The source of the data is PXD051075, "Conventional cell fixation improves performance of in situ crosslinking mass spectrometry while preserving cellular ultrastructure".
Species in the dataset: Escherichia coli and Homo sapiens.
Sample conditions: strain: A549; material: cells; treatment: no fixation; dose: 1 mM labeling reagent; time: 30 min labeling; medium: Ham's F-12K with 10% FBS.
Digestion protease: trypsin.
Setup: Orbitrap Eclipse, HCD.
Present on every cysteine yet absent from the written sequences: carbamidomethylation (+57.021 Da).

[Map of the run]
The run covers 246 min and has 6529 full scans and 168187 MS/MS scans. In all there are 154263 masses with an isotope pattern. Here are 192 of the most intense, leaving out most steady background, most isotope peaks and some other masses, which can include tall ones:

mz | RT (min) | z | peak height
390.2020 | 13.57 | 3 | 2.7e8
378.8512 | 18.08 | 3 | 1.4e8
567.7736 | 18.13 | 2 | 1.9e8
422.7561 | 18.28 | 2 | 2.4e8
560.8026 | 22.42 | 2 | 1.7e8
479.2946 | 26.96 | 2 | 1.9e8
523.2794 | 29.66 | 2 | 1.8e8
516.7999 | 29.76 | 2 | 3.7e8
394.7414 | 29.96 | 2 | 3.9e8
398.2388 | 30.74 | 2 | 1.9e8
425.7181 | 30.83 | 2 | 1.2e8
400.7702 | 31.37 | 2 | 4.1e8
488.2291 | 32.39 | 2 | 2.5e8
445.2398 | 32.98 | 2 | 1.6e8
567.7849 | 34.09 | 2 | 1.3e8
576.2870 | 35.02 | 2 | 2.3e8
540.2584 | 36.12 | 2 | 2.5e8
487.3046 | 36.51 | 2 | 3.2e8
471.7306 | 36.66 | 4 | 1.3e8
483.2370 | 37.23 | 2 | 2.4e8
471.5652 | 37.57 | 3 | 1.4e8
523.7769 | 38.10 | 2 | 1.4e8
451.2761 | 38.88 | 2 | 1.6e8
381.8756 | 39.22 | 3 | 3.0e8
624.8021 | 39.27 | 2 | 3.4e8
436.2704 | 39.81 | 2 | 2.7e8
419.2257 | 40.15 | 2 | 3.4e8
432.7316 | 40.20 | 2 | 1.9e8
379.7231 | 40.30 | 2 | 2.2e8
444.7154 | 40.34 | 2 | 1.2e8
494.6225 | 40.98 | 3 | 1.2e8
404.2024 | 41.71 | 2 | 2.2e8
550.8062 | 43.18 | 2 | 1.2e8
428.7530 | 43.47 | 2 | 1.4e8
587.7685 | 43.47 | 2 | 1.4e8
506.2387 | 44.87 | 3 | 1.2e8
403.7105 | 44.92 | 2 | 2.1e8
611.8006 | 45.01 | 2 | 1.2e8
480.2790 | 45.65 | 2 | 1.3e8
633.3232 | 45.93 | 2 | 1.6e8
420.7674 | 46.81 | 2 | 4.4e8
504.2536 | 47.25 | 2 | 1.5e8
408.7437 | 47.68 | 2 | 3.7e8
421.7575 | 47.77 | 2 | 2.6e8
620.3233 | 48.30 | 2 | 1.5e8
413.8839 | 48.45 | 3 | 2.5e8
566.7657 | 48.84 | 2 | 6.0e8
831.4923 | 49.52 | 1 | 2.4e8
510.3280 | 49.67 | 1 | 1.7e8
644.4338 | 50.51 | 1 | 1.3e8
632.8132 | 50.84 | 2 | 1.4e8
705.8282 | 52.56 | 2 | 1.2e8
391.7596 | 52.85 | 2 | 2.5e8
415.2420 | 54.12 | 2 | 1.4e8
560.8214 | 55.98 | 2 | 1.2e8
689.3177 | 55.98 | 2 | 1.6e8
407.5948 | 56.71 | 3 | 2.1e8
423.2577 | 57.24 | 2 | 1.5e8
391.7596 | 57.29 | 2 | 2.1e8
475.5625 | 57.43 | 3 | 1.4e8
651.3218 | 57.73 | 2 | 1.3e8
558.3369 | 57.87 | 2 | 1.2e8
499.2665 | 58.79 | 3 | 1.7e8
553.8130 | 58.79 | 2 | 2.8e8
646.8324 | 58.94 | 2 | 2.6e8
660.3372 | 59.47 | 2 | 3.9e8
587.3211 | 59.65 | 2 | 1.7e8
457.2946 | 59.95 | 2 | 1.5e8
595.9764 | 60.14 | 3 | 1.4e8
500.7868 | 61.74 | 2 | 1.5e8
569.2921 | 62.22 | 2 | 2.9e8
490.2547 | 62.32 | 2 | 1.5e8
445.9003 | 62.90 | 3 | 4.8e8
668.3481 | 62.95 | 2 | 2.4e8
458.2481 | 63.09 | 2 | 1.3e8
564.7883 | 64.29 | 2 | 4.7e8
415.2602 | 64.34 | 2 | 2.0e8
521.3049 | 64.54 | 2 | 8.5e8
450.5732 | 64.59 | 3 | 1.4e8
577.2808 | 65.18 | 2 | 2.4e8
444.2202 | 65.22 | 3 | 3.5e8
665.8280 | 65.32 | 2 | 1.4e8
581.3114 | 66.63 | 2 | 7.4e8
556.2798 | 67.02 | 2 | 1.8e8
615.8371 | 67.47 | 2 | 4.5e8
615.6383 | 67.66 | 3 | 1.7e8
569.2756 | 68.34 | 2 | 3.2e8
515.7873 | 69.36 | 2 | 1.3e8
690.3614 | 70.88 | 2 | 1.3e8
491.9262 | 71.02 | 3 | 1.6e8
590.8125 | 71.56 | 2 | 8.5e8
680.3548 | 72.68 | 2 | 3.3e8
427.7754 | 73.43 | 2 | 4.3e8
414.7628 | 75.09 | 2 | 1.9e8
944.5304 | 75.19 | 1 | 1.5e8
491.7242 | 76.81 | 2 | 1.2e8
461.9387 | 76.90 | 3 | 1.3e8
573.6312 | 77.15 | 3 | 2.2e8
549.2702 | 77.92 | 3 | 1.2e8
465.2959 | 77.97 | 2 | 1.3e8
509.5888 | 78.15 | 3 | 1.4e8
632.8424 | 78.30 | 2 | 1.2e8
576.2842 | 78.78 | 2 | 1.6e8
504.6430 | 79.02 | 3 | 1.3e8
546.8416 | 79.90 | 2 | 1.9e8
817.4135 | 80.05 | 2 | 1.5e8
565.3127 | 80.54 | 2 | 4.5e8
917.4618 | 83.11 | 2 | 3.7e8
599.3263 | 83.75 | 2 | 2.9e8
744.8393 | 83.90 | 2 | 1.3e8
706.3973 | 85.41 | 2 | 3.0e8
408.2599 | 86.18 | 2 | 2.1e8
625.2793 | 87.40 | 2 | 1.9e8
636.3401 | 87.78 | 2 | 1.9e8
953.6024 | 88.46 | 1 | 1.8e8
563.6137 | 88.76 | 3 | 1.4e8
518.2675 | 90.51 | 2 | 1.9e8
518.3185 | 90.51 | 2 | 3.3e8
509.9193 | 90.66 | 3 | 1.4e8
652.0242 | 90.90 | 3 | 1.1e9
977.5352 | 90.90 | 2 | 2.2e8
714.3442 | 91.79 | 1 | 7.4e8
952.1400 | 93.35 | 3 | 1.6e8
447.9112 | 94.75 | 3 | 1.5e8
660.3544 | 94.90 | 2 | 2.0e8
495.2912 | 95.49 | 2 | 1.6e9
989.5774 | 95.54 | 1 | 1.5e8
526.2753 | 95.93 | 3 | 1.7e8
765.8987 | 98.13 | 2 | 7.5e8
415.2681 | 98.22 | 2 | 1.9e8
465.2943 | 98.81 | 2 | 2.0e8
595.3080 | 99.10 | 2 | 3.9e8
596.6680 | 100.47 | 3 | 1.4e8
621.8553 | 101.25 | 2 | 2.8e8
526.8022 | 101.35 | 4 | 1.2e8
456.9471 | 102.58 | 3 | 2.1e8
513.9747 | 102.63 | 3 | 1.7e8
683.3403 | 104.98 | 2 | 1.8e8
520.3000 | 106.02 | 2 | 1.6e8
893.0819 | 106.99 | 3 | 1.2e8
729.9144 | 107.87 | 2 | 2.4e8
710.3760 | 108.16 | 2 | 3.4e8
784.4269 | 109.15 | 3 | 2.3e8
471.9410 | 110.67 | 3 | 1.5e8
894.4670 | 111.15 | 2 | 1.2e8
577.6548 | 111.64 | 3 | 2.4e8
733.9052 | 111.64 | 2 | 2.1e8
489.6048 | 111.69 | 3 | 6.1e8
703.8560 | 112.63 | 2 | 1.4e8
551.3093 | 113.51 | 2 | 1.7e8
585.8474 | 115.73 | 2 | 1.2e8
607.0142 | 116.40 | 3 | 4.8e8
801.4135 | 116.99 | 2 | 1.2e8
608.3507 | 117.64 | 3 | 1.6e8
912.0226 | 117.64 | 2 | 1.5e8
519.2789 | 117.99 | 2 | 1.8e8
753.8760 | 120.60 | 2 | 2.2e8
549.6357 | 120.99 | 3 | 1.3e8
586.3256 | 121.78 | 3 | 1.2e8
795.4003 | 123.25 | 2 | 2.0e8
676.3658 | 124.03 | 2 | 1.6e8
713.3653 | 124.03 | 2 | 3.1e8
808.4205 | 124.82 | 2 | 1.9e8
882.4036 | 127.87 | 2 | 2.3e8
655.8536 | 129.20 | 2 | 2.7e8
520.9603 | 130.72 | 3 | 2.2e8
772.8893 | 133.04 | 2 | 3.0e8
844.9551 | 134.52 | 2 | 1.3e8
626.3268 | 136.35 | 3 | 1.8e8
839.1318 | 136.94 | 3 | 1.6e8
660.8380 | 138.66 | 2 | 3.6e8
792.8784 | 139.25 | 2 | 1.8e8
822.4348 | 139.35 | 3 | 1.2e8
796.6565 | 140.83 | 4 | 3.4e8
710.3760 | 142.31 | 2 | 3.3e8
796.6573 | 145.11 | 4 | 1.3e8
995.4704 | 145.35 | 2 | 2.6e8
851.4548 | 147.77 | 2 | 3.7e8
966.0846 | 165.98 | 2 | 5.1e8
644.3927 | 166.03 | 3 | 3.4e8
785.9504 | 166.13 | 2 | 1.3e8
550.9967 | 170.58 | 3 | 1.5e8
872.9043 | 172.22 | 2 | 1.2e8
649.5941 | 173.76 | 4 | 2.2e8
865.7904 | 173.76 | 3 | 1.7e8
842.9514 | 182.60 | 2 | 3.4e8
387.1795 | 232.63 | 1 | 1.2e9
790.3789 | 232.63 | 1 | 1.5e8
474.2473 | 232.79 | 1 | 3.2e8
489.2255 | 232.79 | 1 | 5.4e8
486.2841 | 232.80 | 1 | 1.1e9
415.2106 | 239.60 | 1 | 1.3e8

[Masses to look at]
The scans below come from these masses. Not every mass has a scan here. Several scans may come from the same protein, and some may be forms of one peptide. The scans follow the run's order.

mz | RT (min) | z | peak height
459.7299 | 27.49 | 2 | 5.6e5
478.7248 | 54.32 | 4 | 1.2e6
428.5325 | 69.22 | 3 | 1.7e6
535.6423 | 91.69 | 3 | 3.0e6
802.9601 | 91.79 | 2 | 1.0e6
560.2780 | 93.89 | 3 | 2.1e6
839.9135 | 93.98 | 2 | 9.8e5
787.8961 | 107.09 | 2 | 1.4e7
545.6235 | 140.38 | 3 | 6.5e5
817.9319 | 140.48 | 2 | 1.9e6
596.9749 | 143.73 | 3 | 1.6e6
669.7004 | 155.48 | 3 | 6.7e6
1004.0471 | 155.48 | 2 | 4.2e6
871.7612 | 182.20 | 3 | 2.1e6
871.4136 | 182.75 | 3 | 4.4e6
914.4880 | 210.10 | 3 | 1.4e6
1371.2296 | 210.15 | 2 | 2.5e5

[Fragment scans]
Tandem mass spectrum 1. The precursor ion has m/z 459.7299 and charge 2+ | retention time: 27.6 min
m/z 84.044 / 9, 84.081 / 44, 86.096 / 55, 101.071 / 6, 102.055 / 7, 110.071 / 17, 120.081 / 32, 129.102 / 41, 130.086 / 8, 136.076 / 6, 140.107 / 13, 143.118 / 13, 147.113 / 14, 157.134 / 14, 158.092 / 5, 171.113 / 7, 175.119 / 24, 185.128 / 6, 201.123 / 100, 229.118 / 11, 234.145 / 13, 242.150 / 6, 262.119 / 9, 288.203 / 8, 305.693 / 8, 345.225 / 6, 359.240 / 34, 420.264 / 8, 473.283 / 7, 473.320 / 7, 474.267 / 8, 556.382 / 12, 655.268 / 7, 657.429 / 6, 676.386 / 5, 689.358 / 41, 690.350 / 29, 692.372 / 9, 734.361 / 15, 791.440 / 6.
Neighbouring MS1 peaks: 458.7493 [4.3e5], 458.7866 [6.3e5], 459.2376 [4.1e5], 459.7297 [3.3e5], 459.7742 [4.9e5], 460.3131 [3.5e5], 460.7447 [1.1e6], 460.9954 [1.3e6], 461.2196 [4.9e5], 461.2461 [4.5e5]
Fragment ions: none made
Best candidate: no reliable match

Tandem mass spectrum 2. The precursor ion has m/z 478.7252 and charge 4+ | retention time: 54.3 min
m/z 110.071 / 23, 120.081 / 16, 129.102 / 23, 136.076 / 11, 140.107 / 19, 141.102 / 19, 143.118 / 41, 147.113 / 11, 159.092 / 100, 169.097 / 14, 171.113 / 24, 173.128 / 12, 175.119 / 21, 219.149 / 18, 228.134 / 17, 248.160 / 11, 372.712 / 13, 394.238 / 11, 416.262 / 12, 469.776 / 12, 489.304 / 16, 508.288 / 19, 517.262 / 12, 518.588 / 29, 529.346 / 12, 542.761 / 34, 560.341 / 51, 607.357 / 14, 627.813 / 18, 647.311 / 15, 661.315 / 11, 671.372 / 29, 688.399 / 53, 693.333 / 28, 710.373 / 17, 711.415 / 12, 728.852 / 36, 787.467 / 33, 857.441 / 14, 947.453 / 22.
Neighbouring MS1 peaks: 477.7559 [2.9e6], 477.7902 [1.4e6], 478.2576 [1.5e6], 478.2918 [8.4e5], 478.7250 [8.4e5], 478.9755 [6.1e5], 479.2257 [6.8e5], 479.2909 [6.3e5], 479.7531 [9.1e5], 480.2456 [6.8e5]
Fragment ions: 159.092 [immonium W], 728.852 [y13++], 542.761 [y9++], 518.588 [y14+++], 693.333 [y12++], 110.071 [immonium H], 947.453 [y8], 175.119 [y1], 627.813 [y11++], 647.311 [y5]
Best candidate: DGWPAMGIHGDKSQQER
Conf.: firm
Further peaks fit a co-eluting peptide: GLVQALQTK/2 at m/z 479.29, with 147.113 [y1], 171.113 [b2], 248.160 [y2], 489.304 [y4], 560.341 [y5], 688.399 [y6], 787.467 [y7]

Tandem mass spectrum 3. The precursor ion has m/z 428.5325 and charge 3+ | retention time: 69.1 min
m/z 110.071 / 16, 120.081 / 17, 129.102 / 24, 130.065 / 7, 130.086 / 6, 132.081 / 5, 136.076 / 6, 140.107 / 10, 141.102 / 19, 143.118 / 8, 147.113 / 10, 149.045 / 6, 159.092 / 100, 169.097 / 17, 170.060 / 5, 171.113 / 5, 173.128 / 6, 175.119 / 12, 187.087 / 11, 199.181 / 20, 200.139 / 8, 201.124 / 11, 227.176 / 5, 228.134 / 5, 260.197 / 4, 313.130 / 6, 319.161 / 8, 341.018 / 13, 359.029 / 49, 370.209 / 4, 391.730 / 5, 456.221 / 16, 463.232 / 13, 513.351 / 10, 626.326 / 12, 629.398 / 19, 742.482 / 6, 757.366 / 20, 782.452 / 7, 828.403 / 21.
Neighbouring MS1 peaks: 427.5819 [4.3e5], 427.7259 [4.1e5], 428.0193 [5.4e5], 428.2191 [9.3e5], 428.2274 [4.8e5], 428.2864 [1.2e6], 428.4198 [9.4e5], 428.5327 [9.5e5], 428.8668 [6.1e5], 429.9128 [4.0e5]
Fragment ions: 159.092 [immonium W], 129.102 [y1-H2O], 828.403 [y8], 757.366 [y7], 141.102 [PA-CO internal], 169.097 [PA internal], 110.071 [immonium H], 456.221 [y4], 463.232 [y9++], 626.326 [y6], 147.113 [y1], 319.161 [y3], 143.118 [GI-CO internal], 130.086 [y1-NH3], 171.113 [GI internal]
Best candidate: DGWPAMGIHGDK
Conf.: firm

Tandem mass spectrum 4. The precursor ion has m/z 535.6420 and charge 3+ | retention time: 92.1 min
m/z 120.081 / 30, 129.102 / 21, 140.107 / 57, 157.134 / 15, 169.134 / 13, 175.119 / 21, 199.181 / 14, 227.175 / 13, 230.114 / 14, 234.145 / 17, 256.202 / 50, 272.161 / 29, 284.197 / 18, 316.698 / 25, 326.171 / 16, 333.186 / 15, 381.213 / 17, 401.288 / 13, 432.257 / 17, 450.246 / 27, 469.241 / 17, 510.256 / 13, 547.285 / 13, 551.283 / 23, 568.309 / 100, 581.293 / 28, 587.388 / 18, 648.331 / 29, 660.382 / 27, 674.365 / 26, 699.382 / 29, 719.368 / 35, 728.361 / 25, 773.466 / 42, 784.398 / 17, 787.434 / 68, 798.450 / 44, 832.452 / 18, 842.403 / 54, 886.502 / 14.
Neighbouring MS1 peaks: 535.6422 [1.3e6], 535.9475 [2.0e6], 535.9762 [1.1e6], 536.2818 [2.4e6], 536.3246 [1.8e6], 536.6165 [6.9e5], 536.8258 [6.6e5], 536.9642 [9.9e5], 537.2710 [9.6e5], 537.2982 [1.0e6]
Fragment ions: 773.466 [b7], 719.368 [y7], 648.331 [y6], 450.246 [b4], 660.382 [b6], 175.119 [y1], 832.452 [y8], 432.257 [y4], 333.186 [y3], 547.285 [y5]
Best candidate: HGK(prop)APILIATDVASR
Conf.: good

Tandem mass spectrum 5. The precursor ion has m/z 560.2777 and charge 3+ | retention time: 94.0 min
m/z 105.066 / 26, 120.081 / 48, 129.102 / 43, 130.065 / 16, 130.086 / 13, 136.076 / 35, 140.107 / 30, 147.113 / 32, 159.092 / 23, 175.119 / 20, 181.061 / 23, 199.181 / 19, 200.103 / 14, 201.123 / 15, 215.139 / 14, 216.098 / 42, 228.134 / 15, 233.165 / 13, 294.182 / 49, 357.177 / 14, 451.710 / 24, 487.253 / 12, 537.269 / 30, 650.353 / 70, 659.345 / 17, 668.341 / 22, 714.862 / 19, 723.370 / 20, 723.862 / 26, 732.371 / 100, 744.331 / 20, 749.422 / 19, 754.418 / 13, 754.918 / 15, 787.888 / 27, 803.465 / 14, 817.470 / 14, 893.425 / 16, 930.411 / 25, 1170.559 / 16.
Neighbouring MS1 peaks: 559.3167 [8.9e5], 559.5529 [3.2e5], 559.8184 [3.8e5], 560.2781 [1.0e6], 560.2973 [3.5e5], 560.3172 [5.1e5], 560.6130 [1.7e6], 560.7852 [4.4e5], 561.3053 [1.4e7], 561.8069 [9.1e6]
Fragment ions: 732.371 [y11++], 650.353 [y5], 294.182 [y2], 120.081 [immonium F], 129.102 [y1-H2O], 216.098 [b2], 147.113 [y1], 537.269 [y4], 787.888 [y12-NH3++], 723.862 [y11-NH3++], 930.411 [b7], 159.092 [immonium W], 668.341 [y10++], 744.331 [b6], 723.370 [y11-H2O++], 749.422 [y6], 228.134 [LN internal], 357.177 [LNE internal], 130.086 [y1-NH3]
Best candidate: SQQERDWVLNEFK
Conf.: firm

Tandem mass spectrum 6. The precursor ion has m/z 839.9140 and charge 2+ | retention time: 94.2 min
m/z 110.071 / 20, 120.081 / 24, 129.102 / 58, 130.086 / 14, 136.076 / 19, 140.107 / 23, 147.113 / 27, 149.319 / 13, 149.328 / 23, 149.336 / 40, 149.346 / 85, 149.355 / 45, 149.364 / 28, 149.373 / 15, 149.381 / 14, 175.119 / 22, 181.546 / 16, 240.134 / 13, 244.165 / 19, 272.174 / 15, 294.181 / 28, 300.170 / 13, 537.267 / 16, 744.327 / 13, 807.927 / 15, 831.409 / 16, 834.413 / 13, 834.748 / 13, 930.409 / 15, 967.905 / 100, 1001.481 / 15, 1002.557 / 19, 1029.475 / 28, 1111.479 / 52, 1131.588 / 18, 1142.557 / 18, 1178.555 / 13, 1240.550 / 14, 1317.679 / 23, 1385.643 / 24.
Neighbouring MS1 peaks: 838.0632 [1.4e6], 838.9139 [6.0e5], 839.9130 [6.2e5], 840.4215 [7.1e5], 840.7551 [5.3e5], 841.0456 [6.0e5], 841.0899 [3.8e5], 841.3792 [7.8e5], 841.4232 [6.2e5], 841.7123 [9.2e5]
Same neutral mass as scan 5, in a different charge state and at about the same time. Recurring here: that scan's b6, b7, y1, y2 and y4.
Fragment ions: 129.102 [y1-H2O], 1029.475 [b8], 294.181 [y2], 147.113 [y1], 1385.643 [b11], 120.081 [immonium F], 1142.557 [b9], 537.267 [y4], 1001.481 [a8], 930.409 [b7], 130.086 [y1-NH3], 744.327 [b6]
Best candidate: SQQERDWVLNEFK
Conf.: firm

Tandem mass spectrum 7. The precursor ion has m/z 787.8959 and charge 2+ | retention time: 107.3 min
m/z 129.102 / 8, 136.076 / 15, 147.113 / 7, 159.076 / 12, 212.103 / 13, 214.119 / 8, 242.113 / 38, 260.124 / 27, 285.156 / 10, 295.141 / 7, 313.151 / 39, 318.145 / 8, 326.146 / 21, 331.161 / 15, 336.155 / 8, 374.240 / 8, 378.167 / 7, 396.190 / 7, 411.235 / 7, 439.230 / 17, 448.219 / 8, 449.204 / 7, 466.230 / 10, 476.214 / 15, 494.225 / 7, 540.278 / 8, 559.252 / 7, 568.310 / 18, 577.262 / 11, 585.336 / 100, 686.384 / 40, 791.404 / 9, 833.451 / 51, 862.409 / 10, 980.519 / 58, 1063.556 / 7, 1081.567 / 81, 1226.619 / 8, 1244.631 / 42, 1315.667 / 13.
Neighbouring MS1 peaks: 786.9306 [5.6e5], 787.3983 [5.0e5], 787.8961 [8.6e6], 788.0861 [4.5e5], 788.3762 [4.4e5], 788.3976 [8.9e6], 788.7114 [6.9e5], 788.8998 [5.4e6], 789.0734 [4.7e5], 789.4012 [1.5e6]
Fragment ions: 585.336 [y5], 1081.567 [y9], 980.519 [y8], 833.451 [y7], 1244.631 [y10], 686.384 [y6], 313.151 [b4-H2O], 242.113 [b3-H2O], 260.124 [b3], 326.146 [PNN internal], 568.310 [y5-NH3], 439.230 [PNNI internal], 331.161 [b4], 136.076 [immonium Y], 476.214 [b5-H2O], 1315.667 [y11], 212.103 [PN internal], 159.076 [b2], 577.262 [b6-H2O], 466.230 [a5], 374.240 [y3], 318.145 [TAY-H2O internal], 1226.619 [y10-H2O], 129.102 [y1-H2O], 336.155 [TAY internal], 396.190 [TFF internal], 494.225 [b5], 147.113 [y1], 1063.556 [y9-H2O], 559.252 [YTFF internal]
Best candidate: TGTAYTFFTPNNIK
Conf.: firm

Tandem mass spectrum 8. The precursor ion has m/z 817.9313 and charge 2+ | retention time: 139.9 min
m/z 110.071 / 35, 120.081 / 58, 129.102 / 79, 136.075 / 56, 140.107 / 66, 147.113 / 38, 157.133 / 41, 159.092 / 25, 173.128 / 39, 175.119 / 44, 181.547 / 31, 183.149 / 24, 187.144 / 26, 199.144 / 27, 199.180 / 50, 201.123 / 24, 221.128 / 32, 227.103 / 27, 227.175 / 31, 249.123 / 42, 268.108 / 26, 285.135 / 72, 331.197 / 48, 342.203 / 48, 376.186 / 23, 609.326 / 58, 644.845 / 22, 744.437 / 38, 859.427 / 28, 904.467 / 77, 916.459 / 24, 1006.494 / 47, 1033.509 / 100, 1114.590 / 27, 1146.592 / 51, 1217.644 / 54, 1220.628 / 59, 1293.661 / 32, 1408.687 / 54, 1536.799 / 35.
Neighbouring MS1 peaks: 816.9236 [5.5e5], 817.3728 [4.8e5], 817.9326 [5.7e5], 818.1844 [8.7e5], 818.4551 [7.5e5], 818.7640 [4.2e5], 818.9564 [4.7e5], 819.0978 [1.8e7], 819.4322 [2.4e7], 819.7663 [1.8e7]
Fragment ions: 1033.509 [y8], 904.467 [y7], 120.081 [immonium F], 1408.687 [y11], 1146.592 [y9], 199.180 [a2], 342.203 [b3], 175.119 [y1], 744.437 [y6], 1293.661 [y10], 227.175 [b2], 376.186 [IDF internal]
Best candidate: LIDFLECGK(prop)TNLR
Conf.: good

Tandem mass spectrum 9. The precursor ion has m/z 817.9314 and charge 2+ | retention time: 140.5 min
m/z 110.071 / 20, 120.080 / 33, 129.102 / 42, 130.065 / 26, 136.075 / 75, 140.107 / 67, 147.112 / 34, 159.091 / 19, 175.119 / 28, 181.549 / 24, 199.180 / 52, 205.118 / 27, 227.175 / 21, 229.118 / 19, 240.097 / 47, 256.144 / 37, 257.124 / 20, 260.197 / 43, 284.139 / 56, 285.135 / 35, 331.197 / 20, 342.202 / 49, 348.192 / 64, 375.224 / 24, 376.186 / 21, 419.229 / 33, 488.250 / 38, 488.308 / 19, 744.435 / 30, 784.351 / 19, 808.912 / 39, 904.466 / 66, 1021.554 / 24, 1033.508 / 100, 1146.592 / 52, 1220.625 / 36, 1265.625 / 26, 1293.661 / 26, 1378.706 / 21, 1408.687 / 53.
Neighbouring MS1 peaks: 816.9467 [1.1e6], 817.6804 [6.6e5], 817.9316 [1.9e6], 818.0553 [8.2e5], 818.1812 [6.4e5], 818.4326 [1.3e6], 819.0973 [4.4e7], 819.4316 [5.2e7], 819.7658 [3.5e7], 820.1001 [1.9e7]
The same precursor as scan 8. The peaks in common include scan 8's b3, y1, y6, y7, y8, y9, y10 and y11.
Fragment ions: 1033.508 [y8], 904.466 [y7], 1408.687 [y11], 199.180 [a2], 1146.592 [y9], 342.202 [b3], 120.080 [immonium F], 744.435 [y6], 175.119 [y1], 1293.661 [y10], 227.175 [b2], 376.186 [IDF internal]
Best candidate: LIDFLECGK(prop)TNLR
Conf.: good

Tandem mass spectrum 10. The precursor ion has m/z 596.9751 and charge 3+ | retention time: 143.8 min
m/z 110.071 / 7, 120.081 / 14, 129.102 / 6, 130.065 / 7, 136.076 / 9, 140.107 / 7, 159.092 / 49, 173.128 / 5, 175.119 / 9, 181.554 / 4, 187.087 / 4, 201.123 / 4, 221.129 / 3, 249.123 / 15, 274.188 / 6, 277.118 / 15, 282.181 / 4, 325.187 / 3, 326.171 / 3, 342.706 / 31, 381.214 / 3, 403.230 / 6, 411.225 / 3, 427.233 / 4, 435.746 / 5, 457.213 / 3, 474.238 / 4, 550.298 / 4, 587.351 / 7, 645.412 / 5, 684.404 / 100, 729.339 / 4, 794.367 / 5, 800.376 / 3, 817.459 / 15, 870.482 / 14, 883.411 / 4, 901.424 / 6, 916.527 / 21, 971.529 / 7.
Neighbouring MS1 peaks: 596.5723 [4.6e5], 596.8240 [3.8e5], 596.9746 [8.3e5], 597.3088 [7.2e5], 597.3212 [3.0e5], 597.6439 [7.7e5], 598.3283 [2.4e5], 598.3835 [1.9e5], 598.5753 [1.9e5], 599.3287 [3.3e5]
Fragment ions: 684.404 [y5], 159.092 [immonium W], 342.706 [y5++], 870.482 [y6], 175.119 [y1], 587.351 [y4], 971.529 [y7], 274.188 [y2], 901.424 [b8-H2O], 403.230 [y3], 435.746 [y6++], 729.339 [b6-H2O], 282.181 [PK(prop) internal], 427.233 [y6-NH3++], 474.238 [b4], 411.225 [PK(prop)E internal], 325.187 [b3-H2O], 457.213 [b4-NH3], 800.376 [b7-H2O], 326.171 [b3-NH3]
Best candidate: QTLMWSATWPK(prop)EVR
Conf.: good

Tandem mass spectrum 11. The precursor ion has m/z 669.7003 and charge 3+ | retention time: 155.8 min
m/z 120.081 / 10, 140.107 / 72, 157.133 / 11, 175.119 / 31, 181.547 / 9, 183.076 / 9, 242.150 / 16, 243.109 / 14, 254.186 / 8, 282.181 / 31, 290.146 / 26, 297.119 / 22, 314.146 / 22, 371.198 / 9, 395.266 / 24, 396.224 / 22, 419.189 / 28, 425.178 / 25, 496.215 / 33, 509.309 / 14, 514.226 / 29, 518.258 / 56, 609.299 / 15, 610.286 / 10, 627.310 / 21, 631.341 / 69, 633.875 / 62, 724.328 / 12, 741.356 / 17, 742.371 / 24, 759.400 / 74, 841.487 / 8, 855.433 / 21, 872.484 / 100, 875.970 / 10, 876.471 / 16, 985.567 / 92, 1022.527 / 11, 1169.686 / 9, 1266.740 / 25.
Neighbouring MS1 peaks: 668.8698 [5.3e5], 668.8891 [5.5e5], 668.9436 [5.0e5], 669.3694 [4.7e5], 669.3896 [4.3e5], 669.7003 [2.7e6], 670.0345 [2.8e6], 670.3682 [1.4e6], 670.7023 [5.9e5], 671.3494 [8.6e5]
Fragment ions: 872.484 [y7], 985.567 [y8], 759.400 [y6], 631.341 [y5], 633.875 [y10++], 518.258 [y4], 496.215 [b5-H2O], 175.119 [y1], 282.181 [PK(prop) internal], 514.226 [b5], 419.189 [y3], 290.146 [y2], 1266.740 [y10], 425.178 [b4-H2O], 395.266 [PK(prop)L internal], 742.371 [y6-NH3], 396.224 [NPK(prop) internal], 297.119 [b3-H2O], 314.146 [ANQ internal], 627.310 [b6], 741.356 [b7], 242.150 [LQ internal], 609.299 [b6-H2O], 509.309 [INPK(prop) internal], 243.109 [NQ internal], 724.328 [b7-NH3], 1022.527 [b9], 610.286 [b6-NH3], 371.198 [y6-H2O++], 1169.686 [y9], 183.076 [b2-H2O], 254.186 [PK(prop)-CO internal]
Best candidate: EANQAINPK(prop)LLQLVEDR
Conf.: good

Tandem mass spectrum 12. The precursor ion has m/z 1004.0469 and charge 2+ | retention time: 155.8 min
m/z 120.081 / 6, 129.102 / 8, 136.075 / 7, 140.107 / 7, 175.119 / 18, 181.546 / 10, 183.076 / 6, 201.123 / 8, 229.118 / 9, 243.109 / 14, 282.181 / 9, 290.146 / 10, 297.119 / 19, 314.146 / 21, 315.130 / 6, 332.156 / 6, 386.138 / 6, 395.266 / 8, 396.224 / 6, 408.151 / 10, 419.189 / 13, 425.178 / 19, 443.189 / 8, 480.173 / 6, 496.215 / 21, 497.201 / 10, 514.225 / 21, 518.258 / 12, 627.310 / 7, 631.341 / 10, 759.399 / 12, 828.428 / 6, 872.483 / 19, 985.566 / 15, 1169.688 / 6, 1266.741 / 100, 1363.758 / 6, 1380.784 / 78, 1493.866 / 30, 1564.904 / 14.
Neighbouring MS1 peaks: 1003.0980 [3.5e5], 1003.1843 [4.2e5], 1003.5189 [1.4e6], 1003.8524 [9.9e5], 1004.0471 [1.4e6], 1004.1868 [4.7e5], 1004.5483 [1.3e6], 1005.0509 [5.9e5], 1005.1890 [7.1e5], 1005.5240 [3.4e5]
The same neutral mass as scan 11, at another charge and at about the same time. Shared peaks include that scan's y3, y4, y5, y6, y7, y8, y9 and y10.
Fragment ions: 1266.741 [y10], 1380.784 [y11], 1493.866 [y12], 514.225 [b5], 314.146 [ANQ internal], 496.215 [b5-H2O], 297.119 [b3-H2O], 425.178 [b4-H2O], 872.483 [y7], 175.119 [y1], 985.566 [y8], 243.109 [NQ internal], 1564.904 [y13], 419.189 [y3], 518.258 [y4], 759.399 [y6], 631.341 [y5], 290.146 [y2], 497.201 [b5-NH3], 282.181 [PK(prop) internal], 229.118 [VE internal], 443.189 [b4], 395.266 [PK(prop)L internal], 201.123 [VE-CO internal], 627.310 [b6], 1169.688 [y9], 315.130 [b3], 183.076 [b2-H2O], 396.224 [NPK(prop) internal], 1363.758 [y11-NH3]
Best candidate: EANQAINPK(prop)LLQLVEDR
Conf.: good

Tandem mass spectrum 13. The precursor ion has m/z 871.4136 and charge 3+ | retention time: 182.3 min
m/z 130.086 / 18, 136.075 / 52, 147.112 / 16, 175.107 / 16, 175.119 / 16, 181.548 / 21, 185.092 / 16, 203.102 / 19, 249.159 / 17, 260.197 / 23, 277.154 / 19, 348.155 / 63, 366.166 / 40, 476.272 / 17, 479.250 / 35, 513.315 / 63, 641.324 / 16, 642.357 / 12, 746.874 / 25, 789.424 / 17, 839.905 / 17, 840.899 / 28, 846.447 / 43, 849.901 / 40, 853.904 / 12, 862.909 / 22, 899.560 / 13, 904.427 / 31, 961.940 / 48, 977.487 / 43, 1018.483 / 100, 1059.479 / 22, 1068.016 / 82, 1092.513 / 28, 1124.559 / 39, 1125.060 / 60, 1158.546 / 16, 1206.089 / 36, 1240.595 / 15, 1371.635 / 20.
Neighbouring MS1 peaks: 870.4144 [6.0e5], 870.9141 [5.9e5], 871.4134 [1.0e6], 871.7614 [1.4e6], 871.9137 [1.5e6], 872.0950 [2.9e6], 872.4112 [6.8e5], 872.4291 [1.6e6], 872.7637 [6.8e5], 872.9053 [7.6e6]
Fragment ions: none made
Best candidate: unknown

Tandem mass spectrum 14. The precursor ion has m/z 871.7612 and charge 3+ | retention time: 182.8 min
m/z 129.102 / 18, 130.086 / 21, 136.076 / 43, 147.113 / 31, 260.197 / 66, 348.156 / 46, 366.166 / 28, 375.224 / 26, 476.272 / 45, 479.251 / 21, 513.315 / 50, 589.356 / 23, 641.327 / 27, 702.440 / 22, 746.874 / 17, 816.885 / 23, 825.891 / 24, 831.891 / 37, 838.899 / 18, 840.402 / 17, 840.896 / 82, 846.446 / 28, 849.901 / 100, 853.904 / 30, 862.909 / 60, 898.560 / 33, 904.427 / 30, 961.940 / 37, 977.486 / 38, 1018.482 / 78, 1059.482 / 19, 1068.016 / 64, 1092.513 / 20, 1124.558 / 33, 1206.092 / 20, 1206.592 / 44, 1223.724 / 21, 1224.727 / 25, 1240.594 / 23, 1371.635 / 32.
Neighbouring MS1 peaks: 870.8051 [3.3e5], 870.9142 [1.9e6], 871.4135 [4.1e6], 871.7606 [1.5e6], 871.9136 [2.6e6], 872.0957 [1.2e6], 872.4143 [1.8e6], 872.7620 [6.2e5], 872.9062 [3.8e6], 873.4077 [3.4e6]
Fragment ions: 1018.482 [y17++], 1068.016 [y18++], 513.315 [y4], 348.156 [b3-H2O], 1206.592 [y20++ 13C], 136.076 [immonium Y], 977.486 [y8], 961.940 [y16++], 1124.558 [y19++], 904.427 [y15++], 366.166 [b3], 846.446 [y7], 479.251 [b4], 1092.513 [y9], 1206.092 [y20++], 746.874 [y12++]
Best candidate: TTYLVLDEADRMLDMGFEPQIR
Conf.: firm

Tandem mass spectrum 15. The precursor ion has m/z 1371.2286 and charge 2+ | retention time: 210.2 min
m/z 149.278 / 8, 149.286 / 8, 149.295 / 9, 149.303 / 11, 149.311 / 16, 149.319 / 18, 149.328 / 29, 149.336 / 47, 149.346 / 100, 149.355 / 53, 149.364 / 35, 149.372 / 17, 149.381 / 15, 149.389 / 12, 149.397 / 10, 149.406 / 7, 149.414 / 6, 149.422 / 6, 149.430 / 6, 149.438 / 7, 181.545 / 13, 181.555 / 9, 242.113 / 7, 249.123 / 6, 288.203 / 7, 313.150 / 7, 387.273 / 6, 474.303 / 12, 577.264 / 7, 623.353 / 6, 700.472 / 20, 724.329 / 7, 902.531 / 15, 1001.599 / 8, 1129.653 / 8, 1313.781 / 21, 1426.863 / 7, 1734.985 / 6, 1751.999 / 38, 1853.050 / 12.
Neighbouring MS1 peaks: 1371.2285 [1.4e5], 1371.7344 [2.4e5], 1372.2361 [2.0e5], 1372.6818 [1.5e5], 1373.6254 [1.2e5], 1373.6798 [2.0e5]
Fragment ions: 1751.999 [y15], 1313.781 [y11], 700.472 [y6], 902.531 [y8], 1853.050 [y16], 474.303 [y4], 1129.653 [y10], 1001.599 [y9], 313.150 [b4-H2O], 242.113 [b3-H2O], 577.264 [b6-H2O], 288.203 [y2], 724.329 [b7-H2O], 1426.863 [y12], 623.353 [PNNIK(prop) internal], 1734.985 [y15-NH3], 387.273 [y3]
Best candidate: TGTAYTFFTPNNIK(prop)QVSDLISVLR
Conf.: tentative

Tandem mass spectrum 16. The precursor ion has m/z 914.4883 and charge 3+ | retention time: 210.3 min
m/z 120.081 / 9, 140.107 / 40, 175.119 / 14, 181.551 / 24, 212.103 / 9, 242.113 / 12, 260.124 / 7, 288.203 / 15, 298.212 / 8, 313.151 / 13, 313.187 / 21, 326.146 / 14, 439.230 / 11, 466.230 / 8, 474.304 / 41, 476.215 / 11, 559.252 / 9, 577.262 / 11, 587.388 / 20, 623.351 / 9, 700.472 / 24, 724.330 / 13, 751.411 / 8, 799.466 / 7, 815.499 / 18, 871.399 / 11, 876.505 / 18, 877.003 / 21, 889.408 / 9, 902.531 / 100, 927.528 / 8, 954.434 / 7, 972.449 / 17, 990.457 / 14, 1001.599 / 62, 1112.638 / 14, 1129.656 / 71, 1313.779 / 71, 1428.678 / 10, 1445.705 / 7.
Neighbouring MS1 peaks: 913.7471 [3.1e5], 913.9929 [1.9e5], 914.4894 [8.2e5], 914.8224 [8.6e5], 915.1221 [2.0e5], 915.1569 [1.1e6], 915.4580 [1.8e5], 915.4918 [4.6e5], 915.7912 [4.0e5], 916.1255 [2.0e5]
Fragment ions: 902.531 [y8], 1129.656 [y10], 1313.779 [y11], 1001.599 [y9], 474.304 [y4], 700.472 [y6], 313.187 [K(prop)Q internal], 877.003 [y15++ 13C], 587.388 [y5], 815.499 [y7], 876.505 [y15++], 972.449 [b9-H2O], 288.203 [y2], 175.119 [y1], 1112.638 [y10-NH3], 326.146 [PNN internal], 990.457 [b9], 724.330 [b7-H2O], 313.151 [b4-H2O], 242.113 [b3-H2O], 439.230 [PNNI internal], 476.215 [b5-H2O], 871.399 [b8-H2O], 577.262 [b6-H2O], 1428.678 [b13], 212.103 [PN internal], 623.351 [PNNIK(prop) internal], 120.081 [immonium F], 889.408 [b8], 559.252 [YTFF internal], 298.212 [IK(prop) internal], 751.411 [PNNIK(prop)Q internal], 260.124 [b3]
Best candidate: TGTAYTFFTPNNIK(prop)QVSDLISVLR
Conf.: good

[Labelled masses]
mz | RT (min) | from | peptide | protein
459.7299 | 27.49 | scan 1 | unassigned | -
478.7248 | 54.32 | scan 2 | DGWPAMGIHGDKSQQER | DDX5
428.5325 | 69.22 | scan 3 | DGWPAMGIHGDK | DDX5
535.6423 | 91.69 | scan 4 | HGK(prop)APILIATDVASR | DDX5
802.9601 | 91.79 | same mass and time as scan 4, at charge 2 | HGK(prop)APILIATDVASR | DDX5
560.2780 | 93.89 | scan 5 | SQQERDWVLNEFK | DDX5
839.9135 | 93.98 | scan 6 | SQQERDWVLNEFK | DDX5
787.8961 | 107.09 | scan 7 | TGTAYTFFTPNNIK | DDX5
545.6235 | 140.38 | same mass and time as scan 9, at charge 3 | LIDFLECGK(prop)TNLR | DDX5
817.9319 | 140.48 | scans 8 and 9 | LIDFLECGK(prop)TNLR | DDX5
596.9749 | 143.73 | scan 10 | QTLMWSATWPK(prop)EVR | DDX5 (or a close relative)
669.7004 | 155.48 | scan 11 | EANQAINPK(prop)LLQLVEDR | DDX5
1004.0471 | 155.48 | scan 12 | EANQAINPK(prop)LLQLVEDR | DDX5
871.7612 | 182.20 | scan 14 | TTYLVLDEADRMLDMGFEPQIR | DDX5
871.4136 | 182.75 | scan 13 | unassigned | -
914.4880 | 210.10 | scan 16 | TGTAYTFFTPNNIK(prop)QVSDLISVLR | DDX5
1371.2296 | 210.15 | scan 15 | TGTAYTFFTPNNIK(prop)QVSDLISVLR (only a guess) | DDX5, if the peptide is right

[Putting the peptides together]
- Scans 2, 3, 4, 5, 6, 7, 8, 9, 10, 11, 12, 14 and 16: 10 peptides of Probable ATP-dependent RNA helicase DDX5 (DDX5, P17844). These scans cover residues 228-240, 242-263, 274-287, 364-403 and 438-478 of its 614 residues. 1 of the peptides could also come from a close relative. Scan 15 may belong here too.